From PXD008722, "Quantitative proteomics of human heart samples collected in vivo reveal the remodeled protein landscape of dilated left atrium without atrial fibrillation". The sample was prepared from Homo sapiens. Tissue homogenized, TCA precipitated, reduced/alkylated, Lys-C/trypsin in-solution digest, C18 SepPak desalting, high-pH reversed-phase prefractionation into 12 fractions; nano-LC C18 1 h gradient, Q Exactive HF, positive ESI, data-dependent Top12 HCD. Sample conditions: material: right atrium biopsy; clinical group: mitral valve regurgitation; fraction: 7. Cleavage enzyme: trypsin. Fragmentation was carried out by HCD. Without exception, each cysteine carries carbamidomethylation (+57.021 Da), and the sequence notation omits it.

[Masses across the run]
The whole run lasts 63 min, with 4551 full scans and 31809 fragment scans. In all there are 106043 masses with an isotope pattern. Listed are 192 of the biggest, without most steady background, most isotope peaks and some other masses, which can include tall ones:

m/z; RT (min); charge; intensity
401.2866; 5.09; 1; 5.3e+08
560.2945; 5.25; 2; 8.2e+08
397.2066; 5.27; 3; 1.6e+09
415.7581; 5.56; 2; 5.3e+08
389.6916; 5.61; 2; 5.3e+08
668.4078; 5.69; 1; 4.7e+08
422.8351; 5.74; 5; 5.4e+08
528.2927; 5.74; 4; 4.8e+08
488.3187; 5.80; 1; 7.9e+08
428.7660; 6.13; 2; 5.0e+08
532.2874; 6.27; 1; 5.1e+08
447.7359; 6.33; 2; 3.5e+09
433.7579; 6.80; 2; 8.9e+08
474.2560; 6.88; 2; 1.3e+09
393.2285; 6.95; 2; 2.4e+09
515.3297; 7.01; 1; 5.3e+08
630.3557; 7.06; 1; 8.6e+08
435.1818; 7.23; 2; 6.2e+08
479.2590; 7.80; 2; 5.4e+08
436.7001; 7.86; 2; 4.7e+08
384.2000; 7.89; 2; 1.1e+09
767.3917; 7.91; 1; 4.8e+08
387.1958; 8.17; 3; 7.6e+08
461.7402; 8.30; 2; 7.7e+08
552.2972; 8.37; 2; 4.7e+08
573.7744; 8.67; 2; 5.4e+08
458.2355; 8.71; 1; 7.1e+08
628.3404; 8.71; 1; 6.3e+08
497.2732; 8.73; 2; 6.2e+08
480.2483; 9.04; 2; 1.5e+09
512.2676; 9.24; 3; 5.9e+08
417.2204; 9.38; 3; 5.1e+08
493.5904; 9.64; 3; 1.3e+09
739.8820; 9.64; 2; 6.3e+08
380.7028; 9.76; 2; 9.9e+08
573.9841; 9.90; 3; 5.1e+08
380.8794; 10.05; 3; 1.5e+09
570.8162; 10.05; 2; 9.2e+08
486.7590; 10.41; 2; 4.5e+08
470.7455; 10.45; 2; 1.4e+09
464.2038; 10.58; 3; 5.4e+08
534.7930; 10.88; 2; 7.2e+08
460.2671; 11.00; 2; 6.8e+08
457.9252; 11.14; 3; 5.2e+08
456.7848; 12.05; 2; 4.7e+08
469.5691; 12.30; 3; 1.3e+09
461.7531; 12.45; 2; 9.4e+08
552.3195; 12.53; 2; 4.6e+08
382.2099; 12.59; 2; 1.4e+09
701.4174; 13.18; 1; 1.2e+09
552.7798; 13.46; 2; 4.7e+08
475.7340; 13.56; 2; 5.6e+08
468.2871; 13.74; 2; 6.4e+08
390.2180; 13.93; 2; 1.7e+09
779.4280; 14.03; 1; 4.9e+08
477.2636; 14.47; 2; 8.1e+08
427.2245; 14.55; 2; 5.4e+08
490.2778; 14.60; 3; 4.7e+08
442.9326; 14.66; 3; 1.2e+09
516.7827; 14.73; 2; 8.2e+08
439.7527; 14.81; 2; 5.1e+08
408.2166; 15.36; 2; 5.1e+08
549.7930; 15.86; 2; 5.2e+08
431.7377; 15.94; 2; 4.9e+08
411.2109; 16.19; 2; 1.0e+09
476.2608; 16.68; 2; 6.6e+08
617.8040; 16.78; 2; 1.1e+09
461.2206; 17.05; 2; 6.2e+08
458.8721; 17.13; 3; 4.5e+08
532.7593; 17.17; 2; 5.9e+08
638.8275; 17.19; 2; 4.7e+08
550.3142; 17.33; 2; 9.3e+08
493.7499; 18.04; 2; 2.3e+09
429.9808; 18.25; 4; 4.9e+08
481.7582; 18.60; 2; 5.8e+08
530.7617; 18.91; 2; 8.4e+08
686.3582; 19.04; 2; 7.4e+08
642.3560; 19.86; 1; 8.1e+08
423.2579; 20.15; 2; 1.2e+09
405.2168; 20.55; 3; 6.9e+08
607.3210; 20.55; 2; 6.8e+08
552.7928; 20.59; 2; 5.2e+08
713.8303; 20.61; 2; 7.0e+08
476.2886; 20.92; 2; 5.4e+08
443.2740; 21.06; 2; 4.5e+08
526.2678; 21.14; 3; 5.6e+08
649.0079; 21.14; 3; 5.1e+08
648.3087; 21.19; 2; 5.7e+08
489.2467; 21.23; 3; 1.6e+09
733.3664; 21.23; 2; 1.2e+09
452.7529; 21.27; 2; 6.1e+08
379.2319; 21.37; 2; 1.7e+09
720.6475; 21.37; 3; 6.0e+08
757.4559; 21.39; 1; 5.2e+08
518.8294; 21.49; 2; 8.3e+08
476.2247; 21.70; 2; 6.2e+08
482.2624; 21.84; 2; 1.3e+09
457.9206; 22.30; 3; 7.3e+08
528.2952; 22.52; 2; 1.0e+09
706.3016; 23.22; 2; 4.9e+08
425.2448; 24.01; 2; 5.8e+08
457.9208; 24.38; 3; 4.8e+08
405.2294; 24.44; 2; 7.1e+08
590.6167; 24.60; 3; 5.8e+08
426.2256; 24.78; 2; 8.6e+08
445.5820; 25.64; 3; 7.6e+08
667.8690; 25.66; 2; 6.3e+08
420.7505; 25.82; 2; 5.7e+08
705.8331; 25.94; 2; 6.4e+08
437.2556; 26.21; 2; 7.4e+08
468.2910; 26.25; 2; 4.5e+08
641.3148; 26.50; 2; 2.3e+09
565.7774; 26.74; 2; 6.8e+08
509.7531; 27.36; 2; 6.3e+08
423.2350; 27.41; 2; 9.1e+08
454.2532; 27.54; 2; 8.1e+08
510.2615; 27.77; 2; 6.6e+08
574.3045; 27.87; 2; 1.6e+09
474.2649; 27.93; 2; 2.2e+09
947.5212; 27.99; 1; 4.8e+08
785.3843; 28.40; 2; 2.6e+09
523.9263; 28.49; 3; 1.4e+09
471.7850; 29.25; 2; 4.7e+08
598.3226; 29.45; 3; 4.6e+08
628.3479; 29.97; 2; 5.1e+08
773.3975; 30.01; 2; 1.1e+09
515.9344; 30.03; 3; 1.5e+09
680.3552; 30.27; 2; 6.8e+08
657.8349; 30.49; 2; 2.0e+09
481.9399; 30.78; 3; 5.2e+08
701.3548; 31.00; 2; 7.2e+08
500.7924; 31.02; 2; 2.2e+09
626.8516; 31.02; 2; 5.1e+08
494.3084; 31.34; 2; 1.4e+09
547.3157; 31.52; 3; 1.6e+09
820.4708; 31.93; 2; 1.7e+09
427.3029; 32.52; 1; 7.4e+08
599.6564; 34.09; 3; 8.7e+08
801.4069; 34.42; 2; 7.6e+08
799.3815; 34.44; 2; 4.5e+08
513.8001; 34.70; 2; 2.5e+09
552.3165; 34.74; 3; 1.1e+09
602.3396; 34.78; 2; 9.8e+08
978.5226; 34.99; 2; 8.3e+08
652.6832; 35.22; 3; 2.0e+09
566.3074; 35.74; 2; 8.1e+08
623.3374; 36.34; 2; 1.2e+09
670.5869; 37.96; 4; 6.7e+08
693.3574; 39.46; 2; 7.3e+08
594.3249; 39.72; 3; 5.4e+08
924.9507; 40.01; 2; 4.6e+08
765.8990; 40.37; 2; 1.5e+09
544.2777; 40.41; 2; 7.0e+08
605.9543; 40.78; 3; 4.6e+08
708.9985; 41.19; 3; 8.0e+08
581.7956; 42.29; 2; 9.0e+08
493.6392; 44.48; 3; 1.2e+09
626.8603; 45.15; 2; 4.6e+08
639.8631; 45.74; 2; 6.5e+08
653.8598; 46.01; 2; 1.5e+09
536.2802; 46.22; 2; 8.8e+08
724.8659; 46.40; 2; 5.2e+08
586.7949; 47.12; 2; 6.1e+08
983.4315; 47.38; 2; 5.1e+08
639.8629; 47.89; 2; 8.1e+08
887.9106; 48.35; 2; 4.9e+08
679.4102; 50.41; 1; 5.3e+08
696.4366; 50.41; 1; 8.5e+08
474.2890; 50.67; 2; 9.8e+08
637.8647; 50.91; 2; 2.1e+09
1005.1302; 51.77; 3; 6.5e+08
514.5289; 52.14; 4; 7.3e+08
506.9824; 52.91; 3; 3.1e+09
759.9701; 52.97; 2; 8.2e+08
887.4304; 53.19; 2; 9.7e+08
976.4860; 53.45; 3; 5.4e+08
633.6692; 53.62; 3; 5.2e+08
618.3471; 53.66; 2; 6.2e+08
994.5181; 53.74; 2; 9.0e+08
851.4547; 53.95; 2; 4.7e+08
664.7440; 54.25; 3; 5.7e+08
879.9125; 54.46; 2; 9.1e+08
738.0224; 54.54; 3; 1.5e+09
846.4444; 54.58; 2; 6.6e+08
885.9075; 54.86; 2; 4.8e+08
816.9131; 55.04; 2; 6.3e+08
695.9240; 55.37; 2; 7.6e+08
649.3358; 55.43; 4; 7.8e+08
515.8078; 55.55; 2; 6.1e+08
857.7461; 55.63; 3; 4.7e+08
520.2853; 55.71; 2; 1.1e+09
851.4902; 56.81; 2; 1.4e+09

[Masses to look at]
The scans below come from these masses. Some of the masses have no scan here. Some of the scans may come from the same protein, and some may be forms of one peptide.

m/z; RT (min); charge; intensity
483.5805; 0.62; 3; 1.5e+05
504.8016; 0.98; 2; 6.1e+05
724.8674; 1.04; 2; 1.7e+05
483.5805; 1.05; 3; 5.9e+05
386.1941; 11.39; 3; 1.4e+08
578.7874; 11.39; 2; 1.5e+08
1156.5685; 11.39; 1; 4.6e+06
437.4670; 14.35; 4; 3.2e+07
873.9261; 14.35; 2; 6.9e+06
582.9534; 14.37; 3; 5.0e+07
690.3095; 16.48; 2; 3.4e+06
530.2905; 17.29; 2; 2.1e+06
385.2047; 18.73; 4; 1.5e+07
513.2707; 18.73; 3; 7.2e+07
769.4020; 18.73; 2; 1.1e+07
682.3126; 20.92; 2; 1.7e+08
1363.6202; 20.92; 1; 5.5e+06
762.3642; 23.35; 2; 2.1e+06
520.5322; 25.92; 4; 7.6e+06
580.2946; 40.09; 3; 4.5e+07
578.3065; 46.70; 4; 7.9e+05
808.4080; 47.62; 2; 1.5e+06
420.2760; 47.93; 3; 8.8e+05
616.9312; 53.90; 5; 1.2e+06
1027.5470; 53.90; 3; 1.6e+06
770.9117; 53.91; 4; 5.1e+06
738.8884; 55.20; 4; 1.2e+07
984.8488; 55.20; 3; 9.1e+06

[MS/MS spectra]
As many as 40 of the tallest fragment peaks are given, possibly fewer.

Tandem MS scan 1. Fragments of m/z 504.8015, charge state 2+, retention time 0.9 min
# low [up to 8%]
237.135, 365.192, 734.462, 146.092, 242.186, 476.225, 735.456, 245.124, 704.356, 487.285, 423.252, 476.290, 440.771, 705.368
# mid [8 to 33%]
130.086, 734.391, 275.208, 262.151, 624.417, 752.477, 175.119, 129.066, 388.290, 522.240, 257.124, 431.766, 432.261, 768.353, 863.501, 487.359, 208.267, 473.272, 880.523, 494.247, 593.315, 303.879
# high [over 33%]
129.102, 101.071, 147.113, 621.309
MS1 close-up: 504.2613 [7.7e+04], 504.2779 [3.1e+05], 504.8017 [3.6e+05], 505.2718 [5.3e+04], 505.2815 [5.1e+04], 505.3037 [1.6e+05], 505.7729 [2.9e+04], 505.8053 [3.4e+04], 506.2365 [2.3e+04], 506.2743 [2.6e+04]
Putative peptide: GAQQHVLKK
Chance of being right: 0.99
Marked peaks:
  101.071 a2+
  129.066 b2+
  129.102 y1-H2O+
  130.086 y1-NH3+
  147.113 y1+
  237.135 int. HV
  242.186 int. LK
  257.124 b3+
  275.208 y2+
  365.192 int. QHV
  388.290 y3+
  432.261 y7-NH3++
  440.771 y7++
  476.290 y8++
  487.359 y4+
  494.247 a5+
  522.240 b5+
  593.315 a6+
  621.309 b6+
  624.417 y5+
  734.391 b7+
  735.456 y6-NH3+
  752.477 y6+
  863.501 y7-NH3+

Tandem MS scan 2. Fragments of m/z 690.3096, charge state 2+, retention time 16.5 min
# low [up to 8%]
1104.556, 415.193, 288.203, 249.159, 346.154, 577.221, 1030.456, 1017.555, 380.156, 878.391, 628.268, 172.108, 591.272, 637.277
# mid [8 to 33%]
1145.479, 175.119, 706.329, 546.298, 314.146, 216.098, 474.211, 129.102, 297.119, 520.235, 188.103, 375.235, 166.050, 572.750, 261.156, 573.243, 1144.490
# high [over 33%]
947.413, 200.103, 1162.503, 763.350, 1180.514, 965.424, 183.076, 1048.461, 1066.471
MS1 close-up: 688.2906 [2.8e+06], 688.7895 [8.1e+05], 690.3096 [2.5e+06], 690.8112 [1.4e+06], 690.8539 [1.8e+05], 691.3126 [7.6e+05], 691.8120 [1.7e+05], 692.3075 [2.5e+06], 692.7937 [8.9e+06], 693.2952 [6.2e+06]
Putative peptide: AQNTW(ox)GCGNSLR
Chance of being right: 0.90
Marked peaks:
  172.108 a2+
  175.119 y1+
  183.076 b2-NH3+
  188.103 int. NT-CO
  200.103 b2+
  216.098 int. NT
  288.203 y2+
  297.119 b3-NH3+
  314.146 b3+
  375.235 y3+
  415.193 b4+
  474.211 y8-H2O++
  546.298 y5+
  706.329 y6+
  763.350 y7+
  947.413 y8-H2O+
  965.424 y8+
  1048.461 y9-H2O+
  1066.471 y9+
  1162.503 y10-H2O+
  1180.514 y10+

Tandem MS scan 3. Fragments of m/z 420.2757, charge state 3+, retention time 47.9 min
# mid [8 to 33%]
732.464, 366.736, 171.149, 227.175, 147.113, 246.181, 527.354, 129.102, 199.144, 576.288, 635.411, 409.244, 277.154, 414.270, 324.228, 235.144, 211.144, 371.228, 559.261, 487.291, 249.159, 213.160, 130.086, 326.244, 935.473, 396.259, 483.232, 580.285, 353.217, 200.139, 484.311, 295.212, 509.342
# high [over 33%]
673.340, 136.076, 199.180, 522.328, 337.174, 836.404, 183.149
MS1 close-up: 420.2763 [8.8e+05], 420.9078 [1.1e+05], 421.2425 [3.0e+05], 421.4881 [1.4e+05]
Putative peptide: AKLTIPILYVK
Chance of being right: 0.99
Marked peaks:
  129.102 y1-H2O+
  130.086 y1-NH3+
  136.076 immonium Y
  147.113 y1+
  200.139 b2+
  246.181 y2+
  295.212 b3-H2O+
  324.228 int. IPI
  366.736 y6++
  396.259 b4-H2O+
  409.244 y3+
  414.270 b4+
  487.291 int. PILY
  509.342 b5-H2O+
  522.328 y4+
  527.354 b5+
  635.411 y5+
  732.464 y6+

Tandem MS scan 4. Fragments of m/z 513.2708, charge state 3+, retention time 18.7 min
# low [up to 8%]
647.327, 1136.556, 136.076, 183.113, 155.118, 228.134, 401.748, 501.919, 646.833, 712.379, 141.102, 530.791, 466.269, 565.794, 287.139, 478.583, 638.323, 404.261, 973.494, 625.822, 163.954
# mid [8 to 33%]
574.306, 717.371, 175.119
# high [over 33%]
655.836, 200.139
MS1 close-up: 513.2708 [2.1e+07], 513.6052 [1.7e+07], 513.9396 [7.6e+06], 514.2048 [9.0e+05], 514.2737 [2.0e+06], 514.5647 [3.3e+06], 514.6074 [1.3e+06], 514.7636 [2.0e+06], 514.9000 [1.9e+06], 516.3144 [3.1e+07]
Putative peptide: NIYSEELRETKR
Chance of being right: 0.99
Marked peaks:
  136.076 immonium Y
  175.119 y1+
  200.139 a2+
  228.134 b2+
  401.748 y6++
  404.261 y3+
  466.269 y7++
  530.791 y8++
  565.794 y9-NH3++
  574.306 y9++
  646.833 y10-H2O++
  647.327 y10-NH3++
  655.836 y10++
  712.379 y11++

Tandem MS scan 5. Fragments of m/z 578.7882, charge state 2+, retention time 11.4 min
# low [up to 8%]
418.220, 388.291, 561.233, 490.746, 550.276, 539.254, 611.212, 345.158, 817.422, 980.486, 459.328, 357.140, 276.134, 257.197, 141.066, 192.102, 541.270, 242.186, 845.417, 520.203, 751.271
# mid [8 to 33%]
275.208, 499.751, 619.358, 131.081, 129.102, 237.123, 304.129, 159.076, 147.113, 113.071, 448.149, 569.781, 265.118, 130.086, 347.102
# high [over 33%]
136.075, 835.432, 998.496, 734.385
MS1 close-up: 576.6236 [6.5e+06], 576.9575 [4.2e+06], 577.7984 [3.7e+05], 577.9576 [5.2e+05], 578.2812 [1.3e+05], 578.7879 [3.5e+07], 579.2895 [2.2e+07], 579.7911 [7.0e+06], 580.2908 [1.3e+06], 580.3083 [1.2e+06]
Putative peptide: GTYTDCAIKK
Chance of being right: 0.99
Marked peaks:
  129.102 y1-H2O+
  130.086 y1-NH3+
  131.081 a2+
  136.075 immonium Y
  141.066 b2-H2O+
  147.113 y1+
  159.076 b2+
  237.123 int. TY-CO
  242.186 int. IK
  257.197 y2-H2O+
  265.118 int. TY
  275.208 y2+
  304.129 b3-H2O+
  345.158 int. CAI
  347.102 int. DCA
  388.291 y3+
  418.220 y7++
  448.149 int. TDCA
  459.328 y4+
  490.746 y8-H2O++
  499.751 y8++
  520.203 b5-H2O+
  541.270 y9-H2O++
  550.276 y9++
  569.781 prec-H2O++
  619.358 y5+
  734.385 y6+
  751.271 b7-H2O+
  817.422 y7-H2O+
  835.432 y7+
  980.486 y8-H2O+
  998.496 y8+

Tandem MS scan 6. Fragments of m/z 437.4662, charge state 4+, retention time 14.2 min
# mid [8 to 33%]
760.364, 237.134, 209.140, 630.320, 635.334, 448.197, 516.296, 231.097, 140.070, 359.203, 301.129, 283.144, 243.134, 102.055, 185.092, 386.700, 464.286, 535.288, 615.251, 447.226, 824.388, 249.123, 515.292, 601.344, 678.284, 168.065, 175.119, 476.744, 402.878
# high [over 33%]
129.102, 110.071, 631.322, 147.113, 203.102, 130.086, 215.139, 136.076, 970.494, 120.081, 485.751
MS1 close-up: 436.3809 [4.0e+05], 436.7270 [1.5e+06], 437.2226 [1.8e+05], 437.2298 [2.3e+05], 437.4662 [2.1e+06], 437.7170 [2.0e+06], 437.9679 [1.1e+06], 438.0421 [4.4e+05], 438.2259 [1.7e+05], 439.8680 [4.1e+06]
Putative peptide: TEFYHVPTHSDASKK
Chance of being right: 0.99
Marked peaks:
  102.055 immonium E
  110.071 immonium H
  120.081 immonium F
  129.102 y1-H2O+
  130.086 y1-NH3+
  136.076 immonium Y
  147.113 y1+
  203.102 a2+
  209.140 int. HV-CO
  231.097 b2+
  237.134 int. HV
  301.129 int. YH
  386.700 y7++
  402.878 y11+++
  448.197 int. FYH
  476.744 y9-H2O++
  485.751 y9++
  535.288 y10++
  635.334 y6+
  678.284 b5+
  970.494 y9+

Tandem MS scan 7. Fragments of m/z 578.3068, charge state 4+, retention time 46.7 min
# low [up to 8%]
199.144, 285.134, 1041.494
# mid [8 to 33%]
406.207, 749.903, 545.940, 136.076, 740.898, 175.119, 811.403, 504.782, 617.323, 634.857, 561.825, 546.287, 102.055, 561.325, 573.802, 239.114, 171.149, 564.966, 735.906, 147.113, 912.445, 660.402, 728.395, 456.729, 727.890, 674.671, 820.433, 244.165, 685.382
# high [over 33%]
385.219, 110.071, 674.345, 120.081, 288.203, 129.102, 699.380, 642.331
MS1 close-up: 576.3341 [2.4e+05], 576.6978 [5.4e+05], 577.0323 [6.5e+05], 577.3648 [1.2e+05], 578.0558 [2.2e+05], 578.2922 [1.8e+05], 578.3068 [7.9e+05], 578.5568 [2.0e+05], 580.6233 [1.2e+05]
Putative peptide: RLDLRDPAALFETHGAEEIR via the M+1 peak
Chance of being right: 0.99
Marked peaks:
  102.055 immonium E
  110.071 immonium H
  120.081 immonium F
  175.119 y1+
  239.114 int. TH
  288.203 y2+
  385.219 b3+
  406.207 y7++
  456.729 y8++
  504.782 b9++
  546.287 y4+
  561.325 b10++
  561.825 b10++ 13C
  564.966 b15+++
  573.802 prec-NH3++++
  617.323 y5+
  634.857 b11++
  642.331 y17+++
  674.345 y6+
  674.671 b18+++
  699.380 b12++
  740.898 b13-H2O++
  749.903 b13++
  811.403 y7+
  912.445 y8+
  1041.494 y9+

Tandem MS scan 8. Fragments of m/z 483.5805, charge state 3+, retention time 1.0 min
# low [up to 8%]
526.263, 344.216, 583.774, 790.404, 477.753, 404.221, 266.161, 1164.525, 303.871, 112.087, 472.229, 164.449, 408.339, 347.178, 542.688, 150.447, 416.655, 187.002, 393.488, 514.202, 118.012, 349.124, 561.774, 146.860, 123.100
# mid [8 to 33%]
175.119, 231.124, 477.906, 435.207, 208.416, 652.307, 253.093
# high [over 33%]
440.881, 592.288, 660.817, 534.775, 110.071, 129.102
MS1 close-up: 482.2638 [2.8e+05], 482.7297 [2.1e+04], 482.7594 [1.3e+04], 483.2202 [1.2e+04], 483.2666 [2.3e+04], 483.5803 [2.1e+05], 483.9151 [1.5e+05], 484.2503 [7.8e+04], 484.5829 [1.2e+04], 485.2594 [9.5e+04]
Putative peptide: KHDNFPHNQRR
Chance of being right: 0.99
Marked peaks:
  110.071 immonium H
  112.087 immonium R-NH3
  175.119 y1+
  253.093 int. HD
  266.161 b2+
  347.178 y5-NH3++
  404.221 y6++
  440.881 y10+++
  477.753 y7++
  477.906 prec-NH3+++
  514.202 int. HDNF
  526.263 y8-NH3++
  534.775 y8++
  583.774 y9-NH3++
  592.288 y9++
  652.307 y10-NH3++
  660.817 y10++
  790.404 y6-NH3+

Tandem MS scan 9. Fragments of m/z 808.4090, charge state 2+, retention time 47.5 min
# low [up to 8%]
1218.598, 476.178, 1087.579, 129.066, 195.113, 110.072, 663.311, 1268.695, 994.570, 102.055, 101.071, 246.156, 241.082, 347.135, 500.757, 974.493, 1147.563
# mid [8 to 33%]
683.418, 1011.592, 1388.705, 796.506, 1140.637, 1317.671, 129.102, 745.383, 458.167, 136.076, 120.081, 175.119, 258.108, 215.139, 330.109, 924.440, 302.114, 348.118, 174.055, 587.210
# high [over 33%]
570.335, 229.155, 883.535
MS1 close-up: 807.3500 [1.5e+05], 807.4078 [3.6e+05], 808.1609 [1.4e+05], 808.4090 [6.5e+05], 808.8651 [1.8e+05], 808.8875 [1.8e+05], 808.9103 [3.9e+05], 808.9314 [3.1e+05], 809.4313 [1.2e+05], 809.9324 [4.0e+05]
Putative peptide: EW(diox)QEQSIIPNLAR
Chance of being right: 0.90
Marked peaks:
  101.071 immonium Q
  102.055 a1+
  175.119 y1+
  246.156 y2+
  258.108 int. QE
  330.109 b2-H2O+
  347.135 int. W(diox)Q
  348.118 b2+
  458.167 b3-H2O+
  476.178 b3+
  570.335 y5+
  587.210 b4-H2O+
  683.418 y6+
  796.506 y7+
  883.535 y8+
  994.570 y9-NH3+
  1011.592 y9+
  1140.637 y10+
  1268.695 y11+

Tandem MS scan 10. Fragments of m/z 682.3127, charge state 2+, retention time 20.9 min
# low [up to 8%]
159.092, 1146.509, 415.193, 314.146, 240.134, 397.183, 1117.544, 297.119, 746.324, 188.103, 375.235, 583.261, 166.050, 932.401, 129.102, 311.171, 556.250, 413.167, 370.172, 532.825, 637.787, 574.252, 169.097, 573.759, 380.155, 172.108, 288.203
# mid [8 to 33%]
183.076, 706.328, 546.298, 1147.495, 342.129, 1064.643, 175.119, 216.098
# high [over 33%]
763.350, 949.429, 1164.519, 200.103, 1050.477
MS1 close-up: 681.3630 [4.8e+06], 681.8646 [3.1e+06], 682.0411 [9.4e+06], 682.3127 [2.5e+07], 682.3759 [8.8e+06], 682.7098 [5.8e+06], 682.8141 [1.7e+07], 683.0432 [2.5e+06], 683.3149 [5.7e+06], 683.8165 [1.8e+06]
Relative to scan 2, this peptide measures about 15.99 Da lighter. Recurring here: that scan's b3+, b4+, y1+, y2+, y3+, y5+, y6+ and y7+. Moved by the same mass: that scan's y8+ to 949.429, y9+ to 1050.477, y10+ to 1164.519.
Putative peptide: AQNTWGCGNSLR
Chance of being right: 0.99
Marked peaks:
  159.092 immonium W
  172.108 a2+
  175.119 y1+
  183.076 b2-NH3+
  188.103 int. NT-CO
  200.103 b2+
  216.098 int. NT
  288.203 y2+
  297.119 b3-NH3+
  314.146 b3+
  375.235 y3+
  397.183 b4-H2O+
  415.193 b4+
  546.298 y5+
  573.759 y10-H2O++
  574.252 y10-NH3++
  583.261 b5-H2O+
  637.787 y11-H2O++
  706.328 y6+
  746.324 y7-NH3+
  763.350 y7+
  932.401 y8-NH3+
  949.429 y8+
  1050.477 y9+
  1146.509 y10-H2O+
  1147.495 y10-NH3+
  1164.519 y10+

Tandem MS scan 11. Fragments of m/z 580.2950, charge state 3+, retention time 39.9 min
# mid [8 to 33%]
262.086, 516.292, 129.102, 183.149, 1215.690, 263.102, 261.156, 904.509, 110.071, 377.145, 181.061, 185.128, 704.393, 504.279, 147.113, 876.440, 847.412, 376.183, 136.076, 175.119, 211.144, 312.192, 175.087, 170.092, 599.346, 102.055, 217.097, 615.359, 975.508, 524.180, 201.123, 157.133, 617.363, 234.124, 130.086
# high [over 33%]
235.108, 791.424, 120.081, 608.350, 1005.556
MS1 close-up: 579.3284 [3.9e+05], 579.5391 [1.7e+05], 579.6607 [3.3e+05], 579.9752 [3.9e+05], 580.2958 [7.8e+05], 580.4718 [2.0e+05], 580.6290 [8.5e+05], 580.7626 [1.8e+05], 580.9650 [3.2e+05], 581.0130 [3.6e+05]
Putative peptide: DFNM(ox)PLTISSLKDGGK
Chance of being right: 0.99
Marked peaks:
  120.081 immonium F
  129.102 y1-H2O+
  130.086 y1-NH3+
  147.113 y1+
  183.149 int. PL-CO
  201.123 int. IS
  211.144 int. PL
  235.108 a2+
  261.156 y3+
  262.086 int. NM(ox)
  263.102 b2+
  312.192 int. PLT
  376.183 y4+
  377.145 b3+
  504.279 y5+
  524.180 b4+
  599.346 y6-H2O+
  608.350 y12++
  617.363 y6+
  704.393 y7+
  791.424 y8+
  904.509 y9+
  1005.556 y10+
  1215.690 y12+

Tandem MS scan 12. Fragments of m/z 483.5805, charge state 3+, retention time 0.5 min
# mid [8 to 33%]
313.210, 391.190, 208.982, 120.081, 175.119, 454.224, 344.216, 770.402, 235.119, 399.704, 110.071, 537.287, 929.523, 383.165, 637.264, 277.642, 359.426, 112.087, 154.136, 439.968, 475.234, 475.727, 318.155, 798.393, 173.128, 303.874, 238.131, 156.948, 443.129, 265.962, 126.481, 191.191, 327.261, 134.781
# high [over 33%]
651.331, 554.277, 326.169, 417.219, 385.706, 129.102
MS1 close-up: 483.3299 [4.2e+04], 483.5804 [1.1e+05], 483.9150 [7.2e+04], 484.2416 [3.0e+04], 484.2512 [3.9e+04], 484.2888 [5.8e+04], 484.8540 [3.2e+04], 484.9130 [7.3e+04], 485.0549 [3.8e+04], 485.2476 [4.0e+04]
Putative peptide: RKHDNFPHNQR
Chance of being right: 0.98
Marked peaks:
  110.071 immonium H
  112.087 immonium R-NH3
  120.081 immonium F
  175.119 y1+
  235.119 int. PH
  277.642 y4++
  326.169 b5++
  391.190 b6-NH3++
  399.704 b6++
  417.219 y3+
  537.287 b4+
  554.277 y4+
  651.331 b5+
  770.402 a6+
  798.393 b6+

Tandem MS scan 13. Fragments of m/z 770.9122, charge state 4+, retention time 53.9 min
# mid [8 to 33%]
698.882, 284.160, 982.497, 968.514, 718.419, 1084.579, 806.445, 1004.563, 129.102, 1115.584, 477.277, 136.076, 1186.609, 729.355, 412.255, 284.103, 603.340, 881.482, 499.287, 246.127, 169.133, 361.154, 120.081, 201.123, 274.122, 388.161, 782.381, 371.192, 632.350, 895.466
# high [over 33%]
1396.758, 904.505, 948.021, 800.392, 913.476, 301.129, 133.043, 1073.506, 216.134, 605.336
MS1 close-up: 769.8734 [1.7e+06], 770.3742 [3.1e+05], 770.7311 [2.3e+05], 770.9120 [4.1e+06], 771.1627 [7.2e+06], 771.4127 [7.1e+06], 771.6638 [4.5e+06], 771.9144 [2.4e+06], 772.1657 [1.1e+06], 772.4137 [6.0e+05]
Putative peptide: YHSLLDALCISPVSKPLAFSYLQSSRK
Chance of being right: 0.99
Marked peaks:
  120.081 immonium F
  129.102 y1-H2O+
  133.043 immonium C(cam)
  136.076 immonium Y
  201.123 int. SL
  216.134 int. SK
  246.127 int. LC-CO
  274.122 int. LC
  284.160 int. SPV
  301.129 b2+
  361.154 int. CIS
  371.192 int. SPVS
  388.161 b3+
  412.255 int. PVSK
  477.277 y4+
  603.340 y16+++
  605.336 y5+
  698.882 y12++
  718.419 y6+
  729.355 b6+
  782.381 b7-H2O+
  800.392 b7+
  806.445 y14++
  881.482 y7+
  895.466 b8-H2O+
  904.505 y16++
  913.476 b8+
  968.514 y8+
  1004.563 y18++
  1073.506 b9+
  1084.579 y19++
  1115.584 y9+
  1396.758 y12+

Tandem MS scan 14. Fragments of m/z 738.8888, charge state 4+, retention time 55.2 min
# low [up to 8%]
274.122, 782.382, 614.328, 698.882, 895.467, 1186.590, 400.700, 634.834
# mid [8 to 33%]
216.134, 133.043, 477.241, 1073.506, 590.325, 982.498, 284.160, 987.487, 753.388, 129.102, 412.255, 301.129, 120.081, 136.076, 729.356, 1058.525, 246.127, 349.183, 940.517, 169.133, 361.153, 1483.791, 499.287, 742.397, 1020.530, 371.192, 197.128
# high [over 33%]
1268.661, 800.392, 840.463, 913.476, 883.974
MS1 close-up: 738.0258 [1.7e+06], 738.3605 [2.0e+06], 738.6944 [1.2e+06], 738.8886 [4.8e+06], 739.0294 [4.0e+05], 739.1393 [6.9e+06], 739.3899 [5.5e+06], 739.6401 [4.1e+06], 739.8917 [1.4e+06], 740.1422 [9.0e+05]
Relative to scan 13, the neutral mass is about 128.09 Da lighter. Shared peaks include that scan's b2+, b6+, b7+, b8+ and b9+. Moved by the same mass: that scan's y4+ to 349.183 (y3+ here), y5+ to 477.241 (y4+ here), y6+ to 590.325 (y5+ here), y7+ to 753.388 (y6+ here), y9+ to 987.487 (y8+ here).
Putative peptide: YHSLLDALCISPVSKPLAFSYLQSSR
Chance of being right: 0.99
Marked peaks:
  120.081 immonium F
  133.043 immonium C(cam)
  136.076 immonium Y
  169.133 int. PV-CO
  197.128 int. PV
  216.134 int. SK
  246.127 int. LC-CO
  274.122 int. LC
  284.160 int. SPV
  301.129 b2+
  349.183 y3+
  361.153 int. CIS
  371.192 int. SPVS
  400.700 b7++
  412.255 int. PVSK
  477.241 y4+
  590.325 y5+
  614.328 b5+
  634.834 y11++
  698.882 y12++
  729.356 b6+
  742.397 y13++
  753.388 y6+
  782.382 b7-H2O+
  800.392 b7+
  840.463 y15++
  883.974 y16++
  895.467 b8-H2O+
  913.476 b8+
  940.517 y17++
  987.487 y8+
  1020.530 y18++
  1058.525 y9+
  1073.506 b9+
  1186.590 b10+
  1268.661 y11+
  1483.791 y13+

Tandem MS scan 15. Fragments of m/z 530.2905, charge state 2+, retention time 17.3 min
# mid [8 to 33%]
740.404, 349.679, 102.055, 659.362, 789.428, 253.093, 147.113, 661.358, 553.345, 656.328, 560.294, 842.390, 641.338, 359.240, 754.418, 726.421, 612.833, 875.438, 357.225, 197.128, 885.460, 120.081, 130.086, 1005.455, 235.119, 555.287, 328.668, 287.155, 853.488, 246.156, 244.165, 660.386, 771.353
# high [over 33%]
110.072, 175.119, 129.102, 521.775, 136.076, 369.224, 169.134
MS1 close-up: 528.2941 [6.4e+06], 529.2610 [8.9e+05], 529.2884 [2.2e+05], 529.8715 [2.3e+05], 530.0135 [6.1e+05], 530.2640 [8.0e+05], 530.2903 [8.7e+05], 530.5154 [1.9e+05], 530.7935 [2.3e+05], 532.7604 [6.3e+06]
Putative peptide: NRELQIMR
Chance of being right: 0.99
Marked peaks:
  102.055 immonium E
  175.119 y1+
  521.775 prec-NH3++
  641.338 b5+
  660.386 y5+
  726.421 a6+
  754.418 b6+
  789.428 y6+
  885.460 b7+

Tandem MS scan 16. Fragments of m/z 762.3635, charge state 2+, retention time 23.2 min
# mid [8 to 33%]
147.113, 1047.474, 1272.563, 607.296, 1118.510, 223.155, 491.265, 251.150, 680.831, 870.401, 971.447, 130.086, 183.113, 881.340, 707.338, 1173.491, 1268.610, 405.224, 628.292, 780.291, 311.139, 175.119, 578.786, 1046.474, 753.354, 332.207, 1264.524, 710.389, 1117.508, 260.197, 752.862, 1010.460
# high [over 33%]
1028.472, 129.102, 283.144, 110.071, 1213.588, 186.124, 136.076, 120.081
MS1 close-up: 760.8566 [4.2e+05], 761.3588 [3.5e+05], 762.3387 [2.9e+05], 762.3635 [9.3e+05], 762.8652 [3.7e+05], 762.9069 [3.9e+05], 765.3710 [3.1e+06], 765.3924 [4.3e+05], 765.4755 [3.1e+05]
Putative peptide: YFGKGTYTDCAIK
Chance of being right: 0.99
Marked peaks:
  120.081 immonium F
  129.102 y1-H2O+
  130.086 y1-NH3+
  136.076 immonium Y
  147.113 y1+
  186.124 int. GK
  260.197 y2+
  283.144 a2+
  311.139 b2+
  491.265 y4+
  578.786 y10++
  607.296 y11++
  680.831 y12++
  707.338 y6+
  753.354 prec-H2O++
  870.401 y7+
  971.447 y8+
  1010.460 y9-H2O+
  1028.472 y9+
  1213.588 y11+
  1264.524 b11+

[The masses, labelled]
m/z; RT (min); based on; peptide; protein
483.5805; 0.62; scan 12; RKHDNFPHNQR; TSNAX
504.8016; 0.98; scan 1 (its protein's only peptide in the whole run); GAQQHVLKK; RASA1 (rests on one peptide)
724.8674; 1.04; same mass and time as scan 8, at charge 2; KHDNFPHNQRR; TSNAX
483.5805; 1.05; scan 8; KHDNFPHNQRR; TSNAX
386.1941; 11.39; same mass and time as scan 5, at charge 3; GTYTDCAIKK; COL6A1
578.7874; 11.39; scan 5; GTYTDCAIKK; COL6A1
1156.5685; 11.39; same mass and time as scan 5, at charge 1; GTYTDCAIKK; COL6A1
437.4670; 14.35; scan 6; TEFYHVPTHSDASKK; PDLIM5 (or a close relative)
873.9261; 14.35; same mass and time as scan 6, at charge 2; TEFYHVPTHSDASKK; PDLIM5 (or a close relative)
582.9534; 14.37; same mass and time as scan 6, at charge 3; TEFYHVPTHSDASKK; PDLIM5 (or a close relative)
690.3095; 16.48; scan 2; AQNTW(ox)GCGNSLR; LMNA
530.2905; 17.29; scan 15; NRELQIMR; GSK3A (or a close relative)
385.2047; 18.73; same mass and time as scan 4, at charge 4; NIYSEELRETKR; LMNA
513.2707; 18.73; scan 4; NIYSEELRETKR; LMNA
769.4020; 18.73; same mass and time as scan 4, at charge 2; NIYSEELRETKR; LMNA
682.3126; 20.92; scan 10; AQNTWGCGNSLR; LMNA
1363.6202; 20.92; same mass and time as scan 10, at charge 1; AQNTWGCGNSLR; LMNA
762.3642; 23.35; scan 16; YFGKGTYTDCAIK; COL6A1
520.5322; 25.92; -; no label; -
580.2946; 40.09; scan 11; DFNM(ox)PLTISSLKDGGK; PDLIM5 (or a close relative)
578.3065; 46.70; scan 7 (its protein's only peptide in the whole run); RLDLRDPAALFETHGAEEIR via the M+1 peak; COG1 (rests on one peptide)
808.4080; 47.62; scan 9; EW(diox)QEQSIIPNLAR; NIPSNAP3B
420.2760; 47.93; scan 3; AKLTIPILYVK; GSK3A
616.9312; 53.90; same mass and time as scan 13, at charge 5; YHSLLDALCISPVSKPLAFSYLQSSRK; PDLIM5
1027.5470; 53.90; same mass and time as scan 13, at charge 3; YHSLLDALCISPVSKPLAFSYLQSSRK; PDLIM5
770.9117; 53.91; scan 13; YHSLLDALCISPVSKPLAFSYLQSSRK; PDLIM5
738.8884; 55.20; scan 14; YHSLLDALCISPVSKPLAFSYLQSSR; PDLIM5
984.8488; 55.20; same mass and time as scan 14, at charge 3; YHSLLDALCISPVSKPLAFSYLQSSR; PDLIM5

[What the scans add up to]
- Scans 2, 4 and 10: 2 peptides of Prelamin-A/C (LMNA, P02545). These scans cover residues 209-220 and 516-527 of its 664 residues.
- Scans 3 and 15: 2 peptides of Glycogen synthase kinase-3 alpha (GSK3A, P49840). These scans cover residues 158-165 and 212-222 of its 483 residues. 1 of the peptides could also come from a close relative.
- Scans 5 and 16: 2 peptides of Collagen alpha-1(VI) chain (COL6A1, P12109). These scans cover residues 122-135 of its 1028 residues.
- Scans 6, 11, 13 and 14: 4 peptides of Isoform 6 of PDZ and LIM domain protein 5 (PDLIM5, Q96HC4-6). These scans cover residues 23-38, 145-159 and 299-325 of its 625 residues. 2 of the peptides could also come from a close relative.
- Scans 8 and 12: 2 peptides of Translin-associated protein X (TSNAX, Q99598). These scans cover residues 13-24 of its 290 residues.